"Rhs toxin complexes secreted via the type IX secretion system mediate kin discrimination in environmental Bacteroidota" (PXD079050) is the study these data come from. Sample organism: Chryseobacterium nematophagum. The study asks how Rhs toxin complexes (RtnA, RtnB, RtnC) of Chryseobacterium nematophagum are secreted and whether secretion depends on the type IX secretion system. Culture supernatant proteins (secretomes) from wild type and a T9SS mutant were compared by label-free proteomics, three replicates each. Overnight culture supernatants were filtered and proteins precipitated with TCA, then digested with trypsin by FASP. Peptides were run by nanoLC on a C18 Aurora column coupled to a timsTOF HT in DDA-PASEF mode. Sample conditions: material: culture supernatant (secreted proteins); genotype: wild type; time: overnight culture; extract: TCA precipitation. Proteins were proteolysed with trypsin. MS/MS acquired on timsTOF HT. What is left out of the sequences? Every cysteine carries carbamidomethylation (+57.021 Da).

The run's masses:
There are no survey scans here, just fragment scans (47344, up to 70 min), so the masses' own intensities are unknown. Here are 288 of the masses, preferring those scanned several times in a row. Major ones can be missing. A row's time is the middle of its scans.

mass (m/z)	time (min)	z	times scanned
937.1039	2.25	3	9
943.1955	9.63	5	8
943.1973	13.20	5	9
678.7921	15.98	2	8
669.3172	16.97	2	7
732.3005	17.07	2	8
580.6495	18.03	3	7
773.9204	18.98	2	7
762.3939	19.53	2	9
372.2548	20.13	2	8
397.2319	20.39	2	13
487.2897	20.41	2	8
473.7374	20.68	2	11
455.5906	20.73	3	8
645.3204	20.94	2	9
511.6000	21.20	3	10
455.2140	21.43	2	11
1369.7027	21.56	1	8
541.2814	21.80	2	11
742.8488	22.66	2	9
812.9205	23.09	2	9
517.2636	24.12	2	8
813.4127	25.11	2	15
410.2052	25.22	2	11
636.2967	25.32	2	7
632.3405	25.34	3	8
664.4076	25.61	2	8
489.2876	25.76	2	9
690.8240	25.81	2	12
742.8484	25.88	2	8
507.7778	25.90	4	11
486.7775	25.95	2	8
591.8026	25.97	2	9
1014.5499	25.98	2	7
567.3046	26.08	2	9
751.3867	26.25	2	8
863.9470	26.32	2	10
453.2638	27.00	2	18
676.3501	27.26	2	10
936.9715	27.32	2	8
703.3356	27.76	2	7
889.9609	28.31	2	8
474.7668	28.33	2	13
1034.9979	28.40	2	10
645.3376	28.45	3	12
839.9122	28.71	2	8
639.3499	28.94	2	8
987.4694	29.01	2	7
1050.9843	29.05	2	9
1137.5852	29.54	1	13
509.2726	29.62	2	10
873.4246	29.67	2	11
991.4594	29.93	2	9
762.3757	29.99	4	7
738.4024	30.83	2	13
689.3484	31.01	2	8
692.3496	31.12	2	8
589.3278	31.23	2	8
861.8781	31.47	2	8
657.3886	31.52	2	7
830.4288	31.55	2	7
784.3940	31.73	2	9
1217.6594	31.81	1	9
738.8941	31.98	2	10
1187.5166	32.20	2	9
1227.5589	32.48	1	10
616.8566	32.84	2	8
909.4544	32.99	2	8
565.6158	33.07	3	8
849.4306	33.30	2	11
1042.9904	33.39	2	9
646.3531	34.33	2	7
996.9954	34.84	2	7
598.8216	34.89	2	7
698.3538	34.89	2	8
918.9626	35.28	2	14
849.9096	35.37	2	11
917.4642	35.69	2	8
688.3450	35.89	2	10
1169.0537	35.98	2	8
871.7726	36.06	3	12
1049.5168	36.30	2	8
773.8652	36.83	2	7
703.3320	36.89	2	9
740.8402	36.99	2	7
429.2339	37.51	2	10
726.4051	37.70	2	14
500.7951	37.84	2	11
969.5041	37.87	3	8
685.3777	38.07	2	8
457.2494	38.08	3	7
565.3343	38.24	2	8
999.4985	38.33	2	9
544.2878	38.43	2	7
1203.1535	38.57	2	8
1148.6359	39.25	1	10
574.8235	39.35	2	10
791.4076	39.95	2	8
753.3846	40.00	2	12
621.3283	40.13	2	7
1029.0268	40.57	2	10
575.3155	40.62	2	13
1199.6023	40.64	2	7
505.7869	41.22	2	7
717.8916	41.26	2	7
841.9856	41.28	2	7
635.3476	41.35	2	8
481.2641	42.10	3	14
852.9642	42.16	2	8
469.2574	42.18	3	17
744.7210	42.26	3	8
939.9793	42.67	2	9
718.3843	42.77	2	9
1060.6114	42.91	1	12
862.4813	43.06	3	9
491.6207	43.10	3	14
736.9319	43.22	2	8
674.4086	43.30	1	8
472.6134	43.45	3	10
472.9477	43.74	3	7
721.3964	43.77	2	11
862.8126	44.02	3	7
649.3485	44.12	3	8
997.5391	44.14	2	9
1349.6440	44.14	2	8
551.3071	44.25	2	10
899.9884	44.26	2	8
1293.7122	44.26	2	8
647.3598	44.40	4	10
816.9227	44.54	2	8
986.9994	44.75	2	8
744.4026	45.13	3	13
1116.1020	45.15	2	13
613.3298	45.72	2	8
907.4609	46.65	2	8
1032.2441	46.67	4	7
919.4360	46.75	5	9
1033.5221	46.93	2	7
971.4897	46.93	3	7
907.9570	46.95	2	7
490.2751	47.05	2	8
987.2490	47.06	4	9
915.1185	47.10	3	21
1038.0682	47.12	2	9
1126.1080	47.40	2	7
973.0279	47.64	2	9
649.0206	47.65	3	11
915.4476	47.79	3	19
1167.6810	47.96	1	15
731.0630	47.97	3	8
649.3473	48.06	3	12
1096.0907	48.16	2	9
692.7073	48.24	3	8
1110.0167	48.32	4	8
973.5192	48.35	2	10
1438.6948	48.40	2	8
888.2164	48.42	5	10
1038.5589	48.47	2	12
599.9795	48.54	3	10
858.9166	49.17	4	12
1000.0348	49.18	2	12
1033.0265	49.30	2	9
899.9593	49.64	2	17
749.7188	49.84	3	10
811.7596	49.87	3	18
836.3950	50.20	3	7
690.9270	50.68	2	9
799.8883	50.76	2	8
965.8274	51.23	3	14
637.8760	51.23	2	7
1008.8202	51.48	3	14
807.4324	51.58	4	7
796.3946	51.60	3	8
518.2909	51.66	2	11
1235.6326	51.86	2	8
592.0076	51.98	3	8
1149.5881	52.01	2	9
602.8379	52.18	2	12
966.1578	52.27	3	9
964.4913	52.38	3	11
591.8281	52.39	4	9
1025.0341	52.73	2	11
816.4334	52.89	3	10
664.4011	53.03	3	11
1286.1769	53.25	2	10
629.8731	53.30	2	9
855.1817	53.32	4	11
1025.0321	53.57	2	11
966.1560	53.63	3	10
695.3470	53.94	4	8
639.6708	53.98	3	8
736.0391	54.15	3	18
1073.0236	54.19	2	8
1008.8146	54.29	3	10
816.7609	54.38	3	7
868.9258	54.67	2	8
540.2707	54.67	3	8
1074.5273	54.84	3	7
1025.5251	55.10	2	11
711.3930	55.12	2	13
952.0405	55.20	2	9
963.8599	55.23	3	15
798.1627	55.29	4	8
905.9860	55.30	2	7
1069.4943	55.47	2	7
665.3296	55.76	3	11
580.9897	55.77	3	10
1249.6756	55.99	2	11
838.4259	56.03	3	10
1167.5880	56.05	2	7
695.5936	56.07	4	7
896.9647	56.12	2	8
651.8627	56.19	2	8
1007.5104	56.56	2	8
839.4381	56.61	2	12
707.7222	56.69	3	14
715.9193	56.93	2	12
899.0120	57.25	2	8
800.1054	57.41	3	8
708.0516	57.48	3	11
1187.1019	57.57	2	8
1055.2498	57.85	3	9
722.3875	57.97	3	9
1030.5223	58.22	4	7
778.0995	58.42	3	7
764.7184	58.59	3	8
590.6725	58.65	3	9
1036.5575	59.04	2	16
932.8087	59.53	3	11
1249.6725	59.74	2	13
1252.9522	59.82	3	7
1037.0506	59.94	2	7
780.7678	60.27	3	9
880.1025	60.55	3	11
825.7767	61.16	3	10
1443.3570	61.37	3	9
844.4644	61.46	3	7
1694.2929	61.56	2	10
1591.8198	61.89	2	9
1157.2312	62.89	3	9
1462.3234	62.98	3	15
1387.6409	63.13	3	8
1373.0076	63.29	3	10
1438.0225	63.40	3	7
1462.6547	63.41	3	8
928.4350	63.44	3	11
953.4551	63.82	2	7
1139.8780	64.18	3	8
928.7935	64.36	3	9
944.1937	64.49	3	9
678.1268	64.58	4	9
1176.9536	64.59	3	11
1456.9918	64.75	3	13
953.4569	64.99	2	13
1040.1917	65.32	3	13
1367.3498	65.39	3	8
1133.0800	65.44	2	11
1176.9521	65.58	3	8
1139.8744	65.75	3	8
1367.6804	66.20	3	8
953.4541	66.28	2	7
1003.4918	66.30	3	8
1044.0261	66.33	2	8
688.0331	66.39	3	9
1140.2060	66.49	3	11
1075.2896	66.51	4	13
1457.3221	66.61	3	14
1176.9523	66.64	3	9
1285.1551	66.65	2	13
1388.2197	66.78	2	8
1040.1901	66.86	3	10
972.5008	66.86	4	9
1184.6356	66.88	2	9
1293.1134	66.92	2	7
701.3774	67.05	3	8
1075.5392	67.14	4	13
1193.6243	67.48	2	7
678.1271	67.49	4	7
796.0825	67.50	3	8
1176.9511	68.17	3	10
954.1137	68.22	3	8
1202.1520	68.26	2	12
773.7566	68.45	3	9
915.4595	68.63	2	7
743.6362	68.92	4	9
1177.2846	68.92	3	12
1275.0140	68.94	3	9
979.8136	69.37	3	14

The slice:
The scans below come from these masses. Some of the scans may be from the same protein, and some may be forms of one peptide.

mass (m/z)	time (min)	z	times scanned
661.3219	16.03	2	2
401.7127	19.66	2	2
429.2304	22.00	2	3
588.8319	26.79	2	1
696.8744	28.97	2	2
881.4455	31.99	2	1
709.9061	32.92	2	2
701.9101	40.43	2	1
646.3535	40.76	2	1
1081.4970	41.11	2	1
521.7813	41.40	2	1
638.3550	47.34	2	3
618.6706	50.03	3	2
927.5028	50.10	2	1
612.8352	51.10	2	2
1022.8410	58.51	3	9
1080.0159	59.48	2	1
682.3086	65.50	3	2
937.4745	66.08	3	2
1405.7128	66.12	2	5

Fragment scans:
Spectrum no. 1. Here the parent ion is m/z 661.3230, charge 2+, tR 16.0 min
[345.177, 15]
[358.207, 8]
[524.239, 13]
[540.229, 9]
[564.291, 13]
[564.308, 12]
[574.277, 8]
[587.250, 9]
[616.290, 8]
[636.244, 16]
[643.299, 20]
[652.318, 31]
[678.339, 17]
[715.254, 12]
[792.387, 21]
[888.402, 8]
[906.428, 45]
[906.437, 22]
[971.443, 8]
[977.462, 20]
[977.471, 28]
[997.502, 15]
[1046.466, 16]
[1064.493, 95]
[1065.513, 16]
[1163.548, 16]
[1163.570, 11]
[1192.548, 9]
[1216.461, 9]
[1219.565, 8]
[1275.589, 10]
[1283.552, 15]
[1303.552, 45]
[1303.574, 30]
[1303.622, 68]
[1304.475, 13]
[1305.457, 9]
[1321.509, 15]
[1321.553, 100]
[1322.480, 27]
Peptide: TGVSANNNSTQTK (confident)
Fragment ions:
  345.177 b4
  358.207 y3-H2O
  524.239 y10-NH3++
  564.291 y5
  652.318 parent-H2O++
  678.339 y6
  792.387 y7
  906.428 y8
  977.462 y9
  1064.493 y10
  1163.570 y11

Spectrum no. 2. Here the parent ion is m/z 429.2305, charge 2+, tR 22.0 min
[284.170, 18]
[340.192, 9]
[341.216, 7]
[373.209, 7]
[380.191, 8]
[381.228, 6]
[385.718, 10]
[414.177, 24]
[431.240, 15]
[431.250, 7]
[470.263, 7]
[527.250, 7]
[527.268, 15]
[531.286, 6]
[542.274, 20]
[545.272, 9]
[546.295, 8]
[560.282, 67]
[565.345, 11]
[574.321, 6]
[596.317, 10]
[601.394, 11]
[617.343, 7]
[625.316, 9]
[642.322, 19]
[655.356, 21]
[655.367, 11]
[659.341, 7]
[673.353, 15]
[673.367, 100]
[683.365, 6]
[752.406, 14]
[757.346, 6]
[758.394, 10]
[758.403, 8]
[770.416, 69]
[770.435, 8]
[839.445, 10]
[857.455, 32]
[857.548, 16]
Peptide: SPIEFHK (confident)
Fragment ions:
  284.170 y2
  385.718 y6++
  414.177 int(EFH)
  431.240 y3
  542.274 y4-H2O
  560.282 y4
  655.356 y5-H2O
  673.367 y5
  752.406 y6-H2O
  770.416 y6
  857.455 parent

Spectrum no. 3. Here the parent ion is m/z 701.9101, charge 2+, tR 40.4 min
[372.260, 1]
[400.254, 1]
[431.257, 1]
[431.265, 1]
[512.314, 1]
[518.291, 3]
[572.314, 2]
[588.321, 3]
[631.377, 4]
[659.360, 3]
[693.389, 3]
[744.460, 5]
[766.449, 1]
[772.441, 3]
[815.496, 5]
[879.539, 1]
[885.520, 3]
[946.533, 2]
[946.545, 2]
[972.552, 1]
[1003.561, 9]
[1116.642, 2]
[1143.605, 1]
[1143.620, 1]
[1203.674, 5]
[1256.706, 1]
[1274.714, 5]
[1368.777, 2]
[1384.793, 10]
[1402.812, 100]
Peptide: KASLGMAILSNGLK (confident)
Fragment ions:
  372.260 a4
  400.254 b4
  431.257 y4
  518.291 y5
  572.314 b12++
  588.321 b6
  631.377 y6
  659.360 b7
  693.389 parent-NH3++
  744.460 y7
  772.441 b8
  815.496 y8
  885.520 b9
  946.545 y9
  972.552 b10
  1003.561 y10
  1116.642 y11
  1143.620 b12
  1203.674 y12
  1256.706 b13
  1274.714 y13
  1402.812 parent

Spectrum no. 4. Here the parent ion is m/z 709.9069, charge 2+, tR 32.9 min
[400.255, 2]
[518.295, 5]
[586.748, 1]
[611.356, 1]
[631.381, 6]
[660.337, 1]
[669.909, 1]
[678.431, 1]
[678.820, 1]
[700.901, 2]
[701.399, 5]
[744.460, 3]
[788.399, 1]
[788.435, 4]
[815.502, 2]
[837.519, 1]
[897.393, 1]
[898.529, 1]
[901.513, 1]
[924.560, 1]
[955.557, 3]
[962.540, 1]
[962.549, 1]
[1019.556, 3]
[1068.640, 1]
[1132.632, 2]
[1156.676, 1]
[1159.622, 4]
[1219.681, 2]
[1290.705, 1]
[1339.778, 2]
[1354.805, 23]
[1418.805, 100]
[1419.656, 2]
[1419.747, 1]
Against scan 3, this peptide measures about 15.99 Da heavier. Recurring here: that scan's b4, y5, y6, y7 and y8. Shifted by that mass: that scan's b8 to 788.435, b9 to 901.513, b12 to 1159.622, y9 to 962.540, y10 to 1019.556.
Peptide: KASLGM(+15.99)AILSNGLK (confident)
Fragment ions:
  400.255 b4
  518.295 y5
  611.356 b7-CH4SO
  631.381 y6
  700.901 parent-H2O++
  701.399 parent-NH3++
  744.460 y7
  788.435 b8
  815.502 y8
  837.519 b9-CH4SO
  901.513 b9
  924.560 b10-CH4SO
  955.557 y10-CH4SO
  962.540 y9
  1019.556 y10
  1068.640 y11-CH4SO
  1132.632 y11
  1159.622 b12
  1219.681 y12
  1290.705 y13
  1418.805 parent

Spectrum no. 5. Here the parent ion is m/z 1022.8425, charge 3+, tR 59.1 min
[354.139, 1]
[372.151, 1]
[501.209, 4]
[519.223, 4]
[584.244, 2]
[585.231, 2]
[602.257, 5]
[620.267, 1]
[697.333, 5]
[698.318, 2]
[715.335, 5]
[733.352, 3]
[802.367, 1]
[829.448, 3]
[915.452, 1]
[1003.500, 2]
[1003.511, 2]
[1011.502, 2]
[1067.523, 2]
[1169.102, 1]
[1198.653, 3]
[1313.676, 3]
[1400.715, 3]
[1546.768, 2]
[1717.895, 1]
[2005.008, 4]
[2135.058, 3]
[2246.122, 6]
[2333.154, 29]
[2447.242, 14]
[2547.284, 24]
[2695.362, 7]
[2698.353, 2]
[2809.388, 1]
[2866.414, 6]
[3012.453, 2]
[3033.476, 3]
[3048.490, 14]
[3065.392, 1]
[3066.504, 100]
Peptide: EAGNFTISLEGTEGLFSNGQAIYLYDKK selected as M+1 (probable)
Fragment ions:
  354.139 b4-H2O
  372.151 b4
  501.209 b5-H2O
  519.223 b5
  602.257 b6-H2O
  620.267 b6
  715.335 b7-H2O
  733.352 b7
  802.367 b8-H2O
  829.448 y6
  915.452 b9-H2O
  1198.653 y10
  1546.768 y13
  2246.122 y20
  2333.154 y21
  2547.284 y23

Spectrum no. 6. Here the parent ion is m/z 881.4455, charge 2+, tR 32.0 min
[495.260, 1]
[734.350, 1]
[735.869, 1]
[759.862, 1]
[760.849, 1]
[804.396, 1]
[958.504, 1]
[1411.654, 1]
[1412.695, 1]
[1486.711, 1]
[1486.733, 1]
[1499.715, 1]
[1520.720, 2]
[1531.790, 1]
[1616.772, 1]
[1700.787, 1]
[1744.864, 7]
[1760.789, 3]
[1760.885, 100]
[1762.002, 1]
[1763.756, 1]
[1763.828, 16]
Peptide: KLEGNFDYYIKDTR (possible)
Fragment ions:
  760.849 y12++
  804.396 b7
  958.504 y7
  1486.711 b12
  1520.720 y12
  1616.772 y13-NH3

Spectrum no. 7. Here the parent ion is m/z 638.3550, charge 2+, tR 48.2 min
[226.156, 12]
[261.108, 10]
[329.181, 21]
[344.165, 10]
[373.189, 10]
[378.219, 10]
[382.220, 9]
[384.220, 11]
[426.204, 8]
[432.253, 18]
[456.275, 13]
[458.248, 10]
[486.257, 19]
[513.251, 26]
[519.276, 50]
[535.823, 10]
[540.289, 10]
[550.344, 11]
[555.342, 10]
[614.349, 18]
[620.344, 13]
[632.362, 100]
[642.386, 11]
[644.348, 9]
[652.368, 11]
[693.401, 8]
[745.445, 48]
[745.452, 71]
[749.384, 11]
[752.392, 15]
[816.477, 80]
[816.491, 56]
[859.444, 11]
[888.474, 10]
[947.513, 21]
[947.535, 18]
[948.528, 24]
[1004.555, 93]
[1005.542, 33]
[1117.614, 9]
Peptide: ASLGMAILSN(+0.98)GLK (probable)
Fragment ions:
  329.181 b4
  373.189 int(LGMA)
  432.253 y4
  513.251 b6-H2O
  519.276 y5
  614.349 y6-H2O
  632.362 y6
  644.348 b7
  745.445 y7
  816.477 y8
  947.513 y9
  1004.555 y10
  1117.614 y11

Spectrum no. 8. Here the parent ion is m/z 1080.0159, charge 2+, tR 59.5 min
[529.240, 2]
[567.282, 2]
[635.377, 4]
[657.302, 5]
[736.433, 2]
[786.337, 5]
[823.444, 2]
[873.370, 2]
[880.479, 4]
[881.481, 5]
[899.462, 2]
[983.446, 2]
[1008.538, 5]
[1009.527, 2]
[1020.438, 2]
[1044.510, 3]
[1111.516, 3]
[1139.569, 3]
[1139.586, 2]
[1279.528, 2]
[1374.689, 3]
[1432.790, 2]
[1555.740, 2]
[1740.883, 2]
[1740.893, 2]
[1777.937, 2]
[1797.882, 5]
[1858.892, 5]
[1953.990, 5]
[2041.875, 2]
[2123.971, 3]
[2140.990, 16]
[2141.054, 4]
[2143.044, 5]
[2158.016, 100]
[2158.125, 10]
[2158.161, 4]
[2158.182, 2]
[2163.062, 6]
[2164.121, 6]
Peptide: WNLDQESFMQGSTFDLLK (confident)
Fragment ions:
  529.240 b4
  635.377 y5
  657.302 b5
  736.433 y6
  786.337 b6
  823.444 y7
  873.370 b7
  880.479 y8
  1008.538 y9
  1020.438 b8
  1139.569 y10
  1279.528 b10
  1858.892 y16

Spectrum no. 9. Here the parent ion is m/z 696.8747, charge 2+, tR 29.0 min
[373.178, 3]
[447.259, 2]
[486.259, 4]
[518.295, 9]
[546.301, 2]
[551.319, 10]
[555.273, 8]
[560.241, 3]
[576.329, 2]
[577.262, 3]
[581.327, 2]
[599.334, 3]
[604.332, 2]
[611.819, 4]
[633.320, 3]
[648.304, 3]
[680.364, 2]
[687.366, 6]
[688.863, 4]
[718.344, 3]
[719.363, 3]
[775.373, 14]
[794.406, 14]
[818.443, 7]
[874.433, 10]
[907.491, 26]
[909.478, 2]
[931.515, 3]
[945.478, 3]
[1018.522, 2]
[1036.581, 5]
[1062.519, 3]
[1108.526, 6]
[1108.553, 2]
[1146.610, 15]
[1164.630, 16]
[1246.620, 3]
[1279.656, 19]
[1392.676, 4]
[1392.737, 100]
Peptide: IDEKLNEYGIAK (confident)
Fragment ions:
  486.259 b4
  518.295 y9++
  551.319 y5
  581.327 b5-H2O
  599.334 b5
  680.364 y6
  794.406 y7
  907.491 y8
  1062.519 b9
  1146.610 y10-H2O
  1164.630 y10
  1246.620 b11
  1279.656 y11
  1392.737 parent

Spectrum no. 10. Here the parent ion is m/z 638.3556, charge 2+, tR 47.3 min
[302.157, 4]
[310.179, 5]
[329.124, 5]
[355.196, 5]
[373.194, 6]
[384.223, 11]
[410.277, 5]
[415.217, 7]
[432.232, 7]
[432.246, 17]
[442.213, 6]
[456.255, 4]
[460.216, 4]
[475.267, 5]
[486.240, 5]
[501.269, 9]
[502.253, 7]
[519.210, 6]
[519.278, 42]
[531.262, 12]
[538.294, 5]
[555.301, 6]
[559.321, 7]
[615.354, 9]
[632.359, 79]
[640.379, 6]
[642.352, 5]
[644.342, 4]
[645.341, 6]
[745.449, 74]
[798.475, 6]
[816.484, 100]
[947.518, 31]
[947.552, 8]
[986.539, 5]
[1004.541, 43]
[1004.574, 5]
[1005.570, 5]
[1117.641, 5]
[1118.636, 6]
Same precursor as scan 7. Recurring here: that scan's b7, y4, y5, y6, y7, y8, y9 and y10.
Peptide: ASLGMAILSN(+0.98)GLK (likely)
Fragment ions:
  373.194 int(LGMA)
  415.217 y4-NH3
  432.232 a5
  432.246 y4
  442.213 b5-H2O
  460.216 b5
  501.269 y5-H2O
  502.253 y5-NH3
  519.278 y5
  531.262 b6
  559.321 y11++
  632.359 y6
  644.342 b7
  745.449 y7
  798.475 y8-H2O
  816.484 y8
  947.518 y9
  986.539 y10-H2O
  1004.541 y10
  1117.641 y11
  1118.636 y11 13C

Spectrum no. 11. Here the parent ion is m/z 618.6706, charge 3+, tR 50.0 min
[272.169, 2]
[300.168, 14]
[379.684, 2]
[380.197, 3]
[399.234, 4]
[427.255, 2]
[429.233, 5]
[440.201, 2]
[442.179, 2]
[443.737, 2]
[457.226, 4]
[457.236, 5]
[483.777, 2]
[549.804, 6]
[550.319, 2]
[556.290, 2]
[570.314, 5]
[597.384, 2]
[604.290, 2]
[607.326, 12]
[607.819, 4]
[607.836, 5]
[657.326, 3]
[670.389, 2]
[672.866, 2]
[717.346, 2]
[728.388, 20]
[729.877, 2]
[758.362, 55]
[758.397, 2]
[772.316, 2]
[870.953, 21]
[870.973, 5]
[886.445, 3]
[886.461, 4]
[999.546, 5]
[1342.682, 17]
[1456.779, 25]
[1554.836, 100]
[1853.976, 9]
Peptide: IWVLEDVLKPGNMPSR (confident)
Fragment ions:
  300.168 b2
  379.684 y7++
  399.234 b3
  443.737 y8++
  549.804 y10++
  604.290 y5
  607.326 y11++
  728.388 y13++
  758.362 y7
  870.953 y15++
  886.461 y8
  999.546 y9
  1342.682 y12
  1554.836 y14

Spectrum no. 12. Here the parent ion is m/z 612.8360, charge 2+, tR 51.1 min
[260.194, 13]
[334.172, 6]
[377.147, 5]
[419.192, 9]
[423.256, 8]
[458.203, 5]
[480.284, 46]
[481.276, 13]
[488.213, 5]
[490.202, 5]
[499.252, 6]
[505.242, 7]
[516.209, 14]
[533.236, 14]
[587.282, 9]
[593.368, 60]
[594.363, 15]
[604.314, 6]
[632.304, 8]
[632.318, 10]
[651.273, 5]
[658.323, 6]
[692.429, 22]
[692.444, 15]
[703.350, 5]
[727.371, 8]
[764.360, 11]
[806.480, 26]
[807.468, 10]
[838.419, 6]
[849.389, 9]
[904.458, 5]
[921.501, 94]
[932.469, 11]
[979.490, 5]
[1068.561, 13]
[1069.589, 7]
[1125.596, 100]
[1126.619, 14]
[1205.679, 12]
Peptide: VGFDNVLGYLK (confident)
Fragment ions:
  260.194 y2
  377.147 int(FDN)
  419.192 b4
  423.256 y3
  480.284 y4
  505.242 a5
  516.209 b5-NH3
  533.236 b5
  593.368 y5
  604.314 parent-NH3++
  632.304 b6
  692.429 y6
  727.371 b7-H2O
  806.480 y7
  921.501 y8
  1068.561 y9
  1125.596 y10

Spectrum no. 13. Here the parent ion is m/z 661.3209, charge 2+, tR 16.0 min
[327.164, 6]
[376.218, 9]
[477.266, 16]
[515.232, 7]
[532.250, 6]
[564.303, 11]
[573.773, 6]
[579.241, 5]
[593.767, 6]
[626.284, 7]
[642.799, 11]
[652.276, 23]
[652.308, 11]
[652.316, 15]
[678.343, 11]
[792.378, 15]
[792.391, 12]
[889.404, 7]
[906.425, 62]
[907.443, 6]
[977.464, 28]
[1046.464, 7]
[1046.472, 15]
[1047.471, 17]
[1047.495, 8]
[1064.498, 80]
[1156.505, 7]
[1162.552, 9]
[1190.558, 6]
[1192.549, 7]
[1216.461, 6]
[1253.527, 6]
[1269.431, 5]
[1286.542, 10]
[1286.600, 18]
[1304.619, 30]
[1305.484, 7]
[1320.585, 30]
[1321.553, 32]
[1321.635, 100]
Same precursor as scan 1 and at about the same time. Shared peaks include scan 1's y5, y6, y7, y8, y9 and y10.
Peptide: TGVSANNNSTQTK (confident)
Fragment ions:
  327.164 b4-H2O
  376.218 y3
  477.266 y4
  564.303 y5
  573.773 y11-NH3++
  626.284 b7-H2O
  652.316 parent-H2O++
  678.343 y6
  792.391 y7
  889.404 y8-NH3
  906.425 y8
  977.464 y9
  1046.472 y10-H2O
  1047.471 y10-NH3
  1064.498 y10
  1321.635 parent

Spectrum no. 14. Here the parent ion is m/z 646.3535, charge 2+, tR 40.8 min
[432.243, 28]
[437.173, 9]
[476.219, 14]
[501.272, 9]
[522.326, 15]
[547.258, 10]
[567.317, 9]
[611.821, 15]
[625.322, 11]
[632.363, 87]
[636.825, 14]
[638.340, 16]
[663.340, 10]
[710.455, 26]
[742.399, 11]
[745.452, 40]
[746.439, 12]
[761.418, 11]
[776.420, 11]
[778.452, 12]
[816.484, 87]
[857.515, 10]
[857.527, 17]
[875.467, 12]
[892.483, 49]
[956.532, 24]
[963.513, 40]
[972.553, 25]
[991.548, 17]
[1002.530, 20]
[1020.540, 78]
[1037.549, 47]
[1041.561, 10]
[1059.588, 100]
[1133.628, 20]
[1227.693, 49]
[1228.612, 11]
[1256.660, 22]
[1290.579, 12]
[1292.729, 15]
Against scan 7, the neutral mass is about 16.00 Da heavier. Shared peaks include scan 7's y4, y6, y7 and y8. Shifted by that mass: that scan's y9 to 963.513, y10 to 1020.540, y11 to 1133.628.
Peptide: ASLGM(+15.99)AILSN(+0.98)GLK (probable)
Fragment ions:
  432.243 y4
  476.219 b5
  501.272 y5-H2O
  547.258 b6
  567.317 y11++
  632.363 y6
  745.452 y7
  816.484 y8
  963.513 y9
  1002.530 y10-H2O
  1020.540 y10
  1133.628 y11

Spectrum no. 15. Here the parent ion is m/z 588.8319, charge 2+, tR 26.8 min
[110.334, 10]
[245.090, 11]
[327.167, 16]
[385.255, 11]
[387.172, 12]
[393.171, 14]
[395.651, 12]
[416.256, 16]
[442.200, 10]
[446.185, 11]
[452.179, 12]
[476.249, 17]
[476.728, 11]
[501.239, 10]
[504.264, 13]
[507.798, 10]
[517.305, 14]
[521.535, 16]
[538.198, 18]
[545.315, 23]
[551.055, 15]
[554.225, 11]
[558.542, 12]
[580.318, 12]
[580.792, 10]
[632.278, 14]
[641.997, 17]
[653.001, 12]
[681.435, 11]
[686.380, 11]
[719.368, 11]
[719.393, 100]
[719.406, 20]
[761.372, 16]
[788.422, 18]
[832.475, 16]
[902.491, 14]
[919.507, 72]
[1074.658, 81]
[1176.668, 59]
Peptide: SGLSISKDIEK (confident)
Fragment ions:
  327.167 b4-H2O
  504.264 y4
  507.798 y9-H2O++
  545.315 y10++
  580.318 parent-NH3++
  719.393 y6
  788.422 b8
  832.475 y7
  902.491 y8-NH3
  919.507 y8

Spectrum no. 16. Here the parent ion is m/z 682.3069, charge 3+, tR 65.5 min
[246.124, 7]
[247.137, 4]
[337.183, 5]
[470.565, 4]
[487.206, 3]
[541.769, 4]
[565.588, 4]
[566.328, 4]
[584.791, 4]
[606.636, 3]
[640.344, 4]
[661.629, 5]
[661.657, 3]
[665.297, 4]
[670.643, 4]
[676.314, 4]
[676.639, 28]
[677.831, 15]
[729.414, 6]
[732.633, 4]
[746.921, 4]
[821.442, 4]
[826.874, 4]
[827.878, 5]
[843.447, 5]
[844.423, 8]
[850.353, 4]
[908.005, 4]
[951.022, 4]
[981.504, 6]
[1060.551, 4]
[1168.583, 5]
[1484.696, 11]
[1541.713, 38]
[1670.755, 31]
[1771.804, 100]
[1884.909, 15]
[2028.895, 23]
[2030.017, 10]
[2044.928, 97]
Peptide: CLTEGMWWHDFLFFR (confident)
Fragment ions:
  246.124 a2
  676.314 parent-H2O+++
  676.639 parent-NH3+++
  729.414 y5
  826.874 y12-H2O++
  844.423 y6
  981.504 y7
  1484.696 y10
  1541.713 y11
  1670.755 y12
  1771.804 y13
  1884.909 y14
  2044.928 parent

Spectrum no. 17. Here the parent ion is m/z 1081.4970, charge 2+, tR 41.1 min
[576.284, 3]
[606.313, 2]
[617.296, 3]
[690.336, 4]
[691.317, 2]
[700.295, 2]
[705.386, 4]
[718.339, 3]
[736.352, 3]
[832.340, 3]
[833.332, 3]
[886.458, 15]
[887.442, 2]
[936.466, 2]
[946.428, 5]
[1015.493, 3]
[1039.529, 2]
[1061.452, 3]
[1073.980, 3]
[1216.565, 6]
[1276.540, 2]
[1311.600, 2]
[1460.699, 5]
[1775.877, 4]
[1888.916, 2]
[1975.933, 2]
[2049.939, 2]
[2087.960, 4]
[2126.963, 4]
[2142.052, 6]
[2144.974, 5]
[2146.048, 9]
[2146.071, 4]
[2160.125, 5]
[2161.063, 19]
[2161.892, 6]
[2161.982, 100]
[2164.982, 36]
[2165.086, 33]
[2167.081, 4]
Peptide: GMGLTDEQ(+0.98)INSEPVNTNWR (likely)
Fragment ions:
  576.284 y4
  690.336 y5
  833.332 b8
  886.458 y7
  946.428 b9
  1015.493 y8
  1216.565 y10
  1276.540 b12
  2087.960 y18-NH3
  2161.982 parent

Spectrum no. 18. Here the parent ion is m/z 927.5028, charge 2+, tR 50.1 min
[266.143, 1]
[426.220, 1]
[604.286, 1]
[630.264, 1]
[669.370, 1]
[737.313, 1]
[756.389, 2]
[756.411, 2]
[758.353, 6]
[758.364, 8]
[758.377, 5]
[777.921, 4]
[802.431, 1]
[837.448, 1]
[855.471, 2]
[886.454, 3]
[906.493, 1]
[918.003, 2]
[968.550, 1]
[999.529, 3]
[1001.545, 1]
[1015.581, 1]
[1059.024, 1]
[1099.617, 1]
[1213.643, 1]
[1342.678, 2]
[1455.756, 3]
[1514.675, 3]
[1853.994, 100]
Same neutral mass as scan 11, at another charge and at about the same time. The peaks in common include scan 11's y5, y7, y8, y9 and y12.
Peptide: IWVLEDVLKPGNMPSR (confident)
Fragment ions:
  604.286 y5
  756.389 b6
  758.364 y7
  777.921 y14++
  837.448 b7-H2O
  855.471 b7
  886.454 y8
  968.550 b8
  999.529 y9
  1213.643 y11
  1342.678 y12
  1455.756 y13
  1853.994 parent

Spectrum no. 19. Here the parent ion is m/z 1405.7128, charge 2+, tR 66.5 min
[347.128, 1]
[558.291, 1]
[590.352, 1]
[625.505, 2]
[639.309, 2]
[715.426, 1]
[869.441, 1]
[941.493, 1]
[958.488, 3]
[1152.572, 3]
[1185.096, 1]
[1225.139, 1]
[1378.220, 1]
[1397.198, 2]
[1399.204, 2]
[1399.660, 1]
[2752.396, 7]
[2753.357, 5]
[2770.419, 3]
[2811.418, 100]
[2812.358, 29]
Peptide: GVSSLNALTDPLYVIDGLQTNATEYR (possible)
Fragment ions:
  558.291 b6
  639.309 y5
  869.441 y15-H2O++
  958.488 b10
  1152.572 y10
  1397.198 parent-NH3++

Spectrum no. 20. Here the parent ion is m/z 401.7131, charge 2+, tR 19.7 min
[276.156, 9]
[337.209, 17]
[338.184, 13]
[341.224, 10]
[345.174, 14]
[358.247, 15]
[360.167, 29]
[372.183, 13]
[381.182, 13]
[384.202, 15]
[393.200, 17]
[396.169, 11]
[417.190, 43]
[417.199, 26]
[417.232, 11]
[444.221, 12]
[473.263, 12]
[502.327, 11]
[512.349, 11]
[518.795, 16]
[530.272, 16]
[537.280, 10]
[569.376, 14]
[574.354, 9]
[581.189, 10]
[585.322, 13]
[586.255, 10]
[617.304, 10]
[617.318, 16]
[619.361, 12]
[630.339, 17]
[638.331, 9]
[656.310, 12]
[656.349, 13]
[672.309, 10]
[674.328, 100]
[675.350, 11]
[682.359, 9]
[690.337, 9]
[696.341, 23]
Peptide: KGSIGFGH (confident)
Fragment ions:
  360.167 y3
  393.200 parent-NH3++
  417.190 y4
  530.272 y5
  617.304 y6
  656.310 y7-H2O
  674.328 y7

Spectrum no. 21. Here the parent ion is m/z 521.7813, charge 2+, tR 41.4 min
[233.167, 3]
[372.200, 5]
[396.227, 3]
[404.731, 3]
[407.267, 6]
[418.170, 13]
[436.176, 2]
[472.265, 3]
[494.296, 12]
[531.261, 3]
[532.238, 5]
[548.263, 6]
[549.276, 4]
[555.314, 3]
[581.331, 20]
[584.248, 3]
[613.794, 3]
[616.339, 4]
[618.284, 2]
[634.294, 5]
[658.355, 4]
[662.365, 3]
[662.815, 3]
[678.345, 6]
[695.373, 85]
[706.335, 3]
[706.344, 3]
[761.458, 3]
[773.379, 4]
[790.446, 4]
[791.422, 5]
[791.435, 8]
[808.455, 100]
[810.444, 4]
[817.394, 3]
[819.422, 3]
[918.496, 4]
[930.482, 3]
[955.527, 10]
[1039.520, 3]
Peptide: SFLNSSFIK (confident)
Fragment ions:
  404.731 y7++
  407.267 y3
  494.296 y4
  531.261 b5-H2O
  532.238 b5-NH3
  549.276 b5
  581.331 y5
  618.284 b6-H2O
  678.345 y6-NH3
  695.373 y6
  790.446 y7-H2O
  791.435 y7-NH3
  808.455 y7
  955.527 y8

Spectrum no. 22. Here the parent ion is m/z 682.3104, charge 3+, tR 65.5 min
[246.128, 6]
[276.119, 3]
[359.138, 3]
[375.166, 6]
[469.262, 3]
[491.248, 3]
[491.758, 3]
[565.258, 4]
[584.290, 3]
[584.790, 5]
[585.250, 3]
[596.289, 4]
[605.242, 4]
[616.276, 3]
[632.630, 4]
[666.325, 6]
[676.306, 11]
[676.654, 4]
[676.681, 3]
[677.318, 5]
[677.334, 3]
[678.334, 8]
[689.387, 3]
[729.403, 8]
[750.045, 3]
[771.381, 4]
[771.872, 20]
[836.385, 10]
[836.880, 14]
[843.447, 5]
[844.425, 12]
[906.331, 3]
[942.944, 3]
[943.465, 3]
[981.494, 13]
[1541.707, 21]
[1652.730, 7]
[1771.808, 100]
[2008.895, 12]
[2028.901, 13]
Same precursor as scan 16 and at about the same time. The peaks in common include scan 16's y5, y6, y7, y11 and y13.
Peptide: CLTEGMWWHDFLFFR (confident)
Fragment ions:
  246.128 a2
  375.166 b3
  469.262 y3
  491.248 y7++
  584.290 y8++
  584.790 y8++ 13C
  676.306 parent-H2O+++
  677.334 y9++
  729.403 y5
  844.425 y6
  942.944 y14++
  981.494 y7
  1541.707 y11
  1652.730 y12-H2O
  1771.808 y13

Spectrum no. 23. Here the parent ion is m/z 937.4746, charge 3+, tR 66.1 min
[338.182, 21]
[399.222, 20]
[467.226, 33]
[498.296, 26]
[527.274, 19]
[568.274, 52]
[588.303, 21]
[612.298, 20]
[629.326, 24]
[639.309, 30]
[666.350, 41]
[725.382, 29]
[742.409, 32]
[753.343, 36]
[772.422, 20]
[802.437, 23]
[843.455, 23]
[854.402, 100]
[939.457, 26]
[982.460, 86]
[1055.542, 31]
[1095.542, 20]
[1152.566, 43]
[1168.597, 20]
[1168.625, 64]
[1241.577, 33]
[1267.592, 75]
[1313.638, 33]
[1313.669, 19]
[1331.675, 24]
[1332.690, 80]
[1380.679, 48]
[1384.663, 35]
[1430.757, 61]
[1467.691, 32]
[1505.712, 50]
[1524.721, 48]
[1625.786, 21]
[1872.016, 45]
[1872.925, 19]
Peptide: GVSSLNALTDPLYVIDGLQTNATEYR (confident)
Fragment ions:
  338.182 y2
  399.222 int(IDGL)
  467.226 y3
  568.274 y4
  612.298 b7-NH3
  629.326 b7
  639.309 y5
  725.382 b8-NH3
  742.409 b8
  843.455 b9
  854.402 y7
  982.460 y8
  1055.542 b11
  1095.542 y9
  1152.566 y10
  1168.625 b12
  1267.592 y11
  1313.669 b13-H2O
  1331.675 b13
  1380.679 y12
  1430.757 b14
  1625.786 y14-NH3

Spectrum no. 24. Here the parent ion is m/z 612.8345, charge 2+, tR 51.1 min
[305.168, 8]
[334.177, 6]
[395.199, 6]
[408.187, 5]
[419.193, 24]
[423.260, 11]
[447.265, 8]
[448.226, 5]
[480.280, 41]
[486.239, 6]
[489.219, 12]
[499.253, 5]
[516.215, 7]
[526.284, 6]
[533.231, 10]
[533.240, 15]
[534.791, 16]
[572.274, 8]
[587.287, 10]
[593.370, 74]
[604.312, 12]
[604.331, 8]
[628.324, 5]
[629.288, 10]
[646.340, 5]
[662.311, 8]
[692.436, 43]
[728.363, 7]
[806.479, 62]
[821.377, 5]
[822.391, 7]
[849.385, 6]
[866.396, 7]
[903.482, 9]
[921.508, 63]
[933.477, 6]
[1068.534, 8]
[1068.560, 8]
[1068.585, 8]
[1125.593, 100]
The same precursor as scan 12 and at about the same time. Shared peaks include scan 12's y3, y4, y5, y6, y7, y8, y9 and y10.
Peptide: VGFDNVLGYLK (confident)
Fragment ions:
  334.177 int(LGY)
  419.193 b4
  423.260 y3
  447.265 int(LGYL)
  480.280 y4
  516.215 b5-NH3
  526.284 y9-NH3++
  533.231 b5
  534.791 y9++
  593.370 y5
  604.312 parent-NH3++
  692.436 y6
  728.363 b7-NH3
  806.479 y7
  903.482 y8-H2O
  921.508 y8
  1068.560 y9
  1125.593 y10

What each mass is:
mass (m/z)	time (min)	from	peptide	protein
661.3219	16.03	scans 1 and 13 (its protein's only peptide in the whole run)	TGVSANNNSTQTK	Lipoprotein (A0A3M7LA63) (rests on one peptide)
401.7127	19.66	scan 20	KGSIGFGH	ribH
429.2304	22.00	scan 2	SPIEFHK	MBL fold metallo-hydrolase (A0A3M7LD35)
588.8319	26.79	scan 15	SGLSISKDIEK	DUF2891 domain-containing protein (A0A3M7LAI5)
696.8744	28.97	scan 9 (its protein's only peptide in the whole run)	IDEKLNEYGIAK	DUF4197 family protein (A0A3M7TII8) (rests on one peptide)
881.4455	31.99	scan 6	KLEGNFDYYIKDTR (uncertain)	SusC/RagA family TonB-linked outer membrane protein (A0A3M7LG26), if the peptide is right
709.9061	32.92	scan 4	KASLGM(+15.99)AILSNGLK	Uncharacterized protein (A0A3M7LFU7)
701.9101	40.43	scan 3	KASLGMAILSNGLK	Uncharacterized protein (A0A3M7LFU7)
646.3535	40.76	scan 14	ASLGM(+15.99)AILSN(+0.98)GLK	Uncharacterized protein (A0A3M7LFU7)
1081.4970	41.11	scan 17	GMGLTDEQ(+0.98)INSEPVNTNWR (uncertain)	SusC/RagA family TonB-linked outer membrane protein (A0A3M7LG26), if the peptide is right
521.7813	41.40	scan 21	SFLNSSFIK	SusC/RagA family TonB-linked outer membrane protein (A0A3M7LG26)
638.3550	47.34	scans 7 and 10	ASLGMAILSN(+0.98)GLK	Uncharacterized protein (A0A3M7LFU7)
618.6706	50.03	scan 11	IWVLEDVLKPGNMPSR	SusC/RagA family TonB-linked outer membrane protein (A0A3M7LG26)
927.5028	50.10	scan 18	IWVLEDVLKPGNMPSR	SusC/RagA family TonB-linked outer membrane protein (A0A3M7LG26)
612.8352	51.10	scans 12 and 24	VGFDNVLGYLK	MBL fold metallo-hydrolase (A0A3M7LD35)
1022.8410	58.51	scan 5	EAGNFTISLEGTEGLFSNGQAIYLYDKK selected as M+1	T9SS C-terminal target domain-containing protein (A0A3M7LFJ5)
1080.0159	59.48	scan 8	WNLDQESFMQGSTFDLLK	SusC/RagA family TonB-linked outer membrane protein (A0A3M7LG26)
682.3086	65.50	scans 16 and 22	CLTEGMWWHDFLFFR	Uncharacterized protein (A0A3M7LFU7)
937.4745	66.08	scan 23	GVSSLNALTDPLYVIDGLQTNATEYR	SusC/RagA family TonB-linked outer membrane protein (A0A3M7LG26)
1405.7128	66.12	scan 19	GVSSLNALTDPLYVIDGLQTNATEYR (uncertain)	SusC/RagA family TonB-linked outer membrane protein (A0A3M7LG26), if the peptide is right

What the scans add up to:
- Scans 2, 12 and 24: 2 peptides of MBL fold metallo-hydrolase (D1632_01375, A0A3M7LD35). These scans cover residues 279-285 and 334-344 of its 469 residues.
- Scans 3, 4, 7, 14, 16 and 22: 3 peptides of Uncharacterized protein (D1632_05550, A0A3M7LFU7). These scans cover residues 41-69 of its 104 residues. Scan 10 may belong here too.
- Scans 8, 11, 18, 21 and 23: 4 peptides of SusC/RagA family TonB-linked outer membrane protein (D1632_03595, A0A3M7LG26). These scans cover residues 105-130, 359-374, 573-590 and 907-915 of its 962 residues. Scans 6, 17 and 19 may belong here too.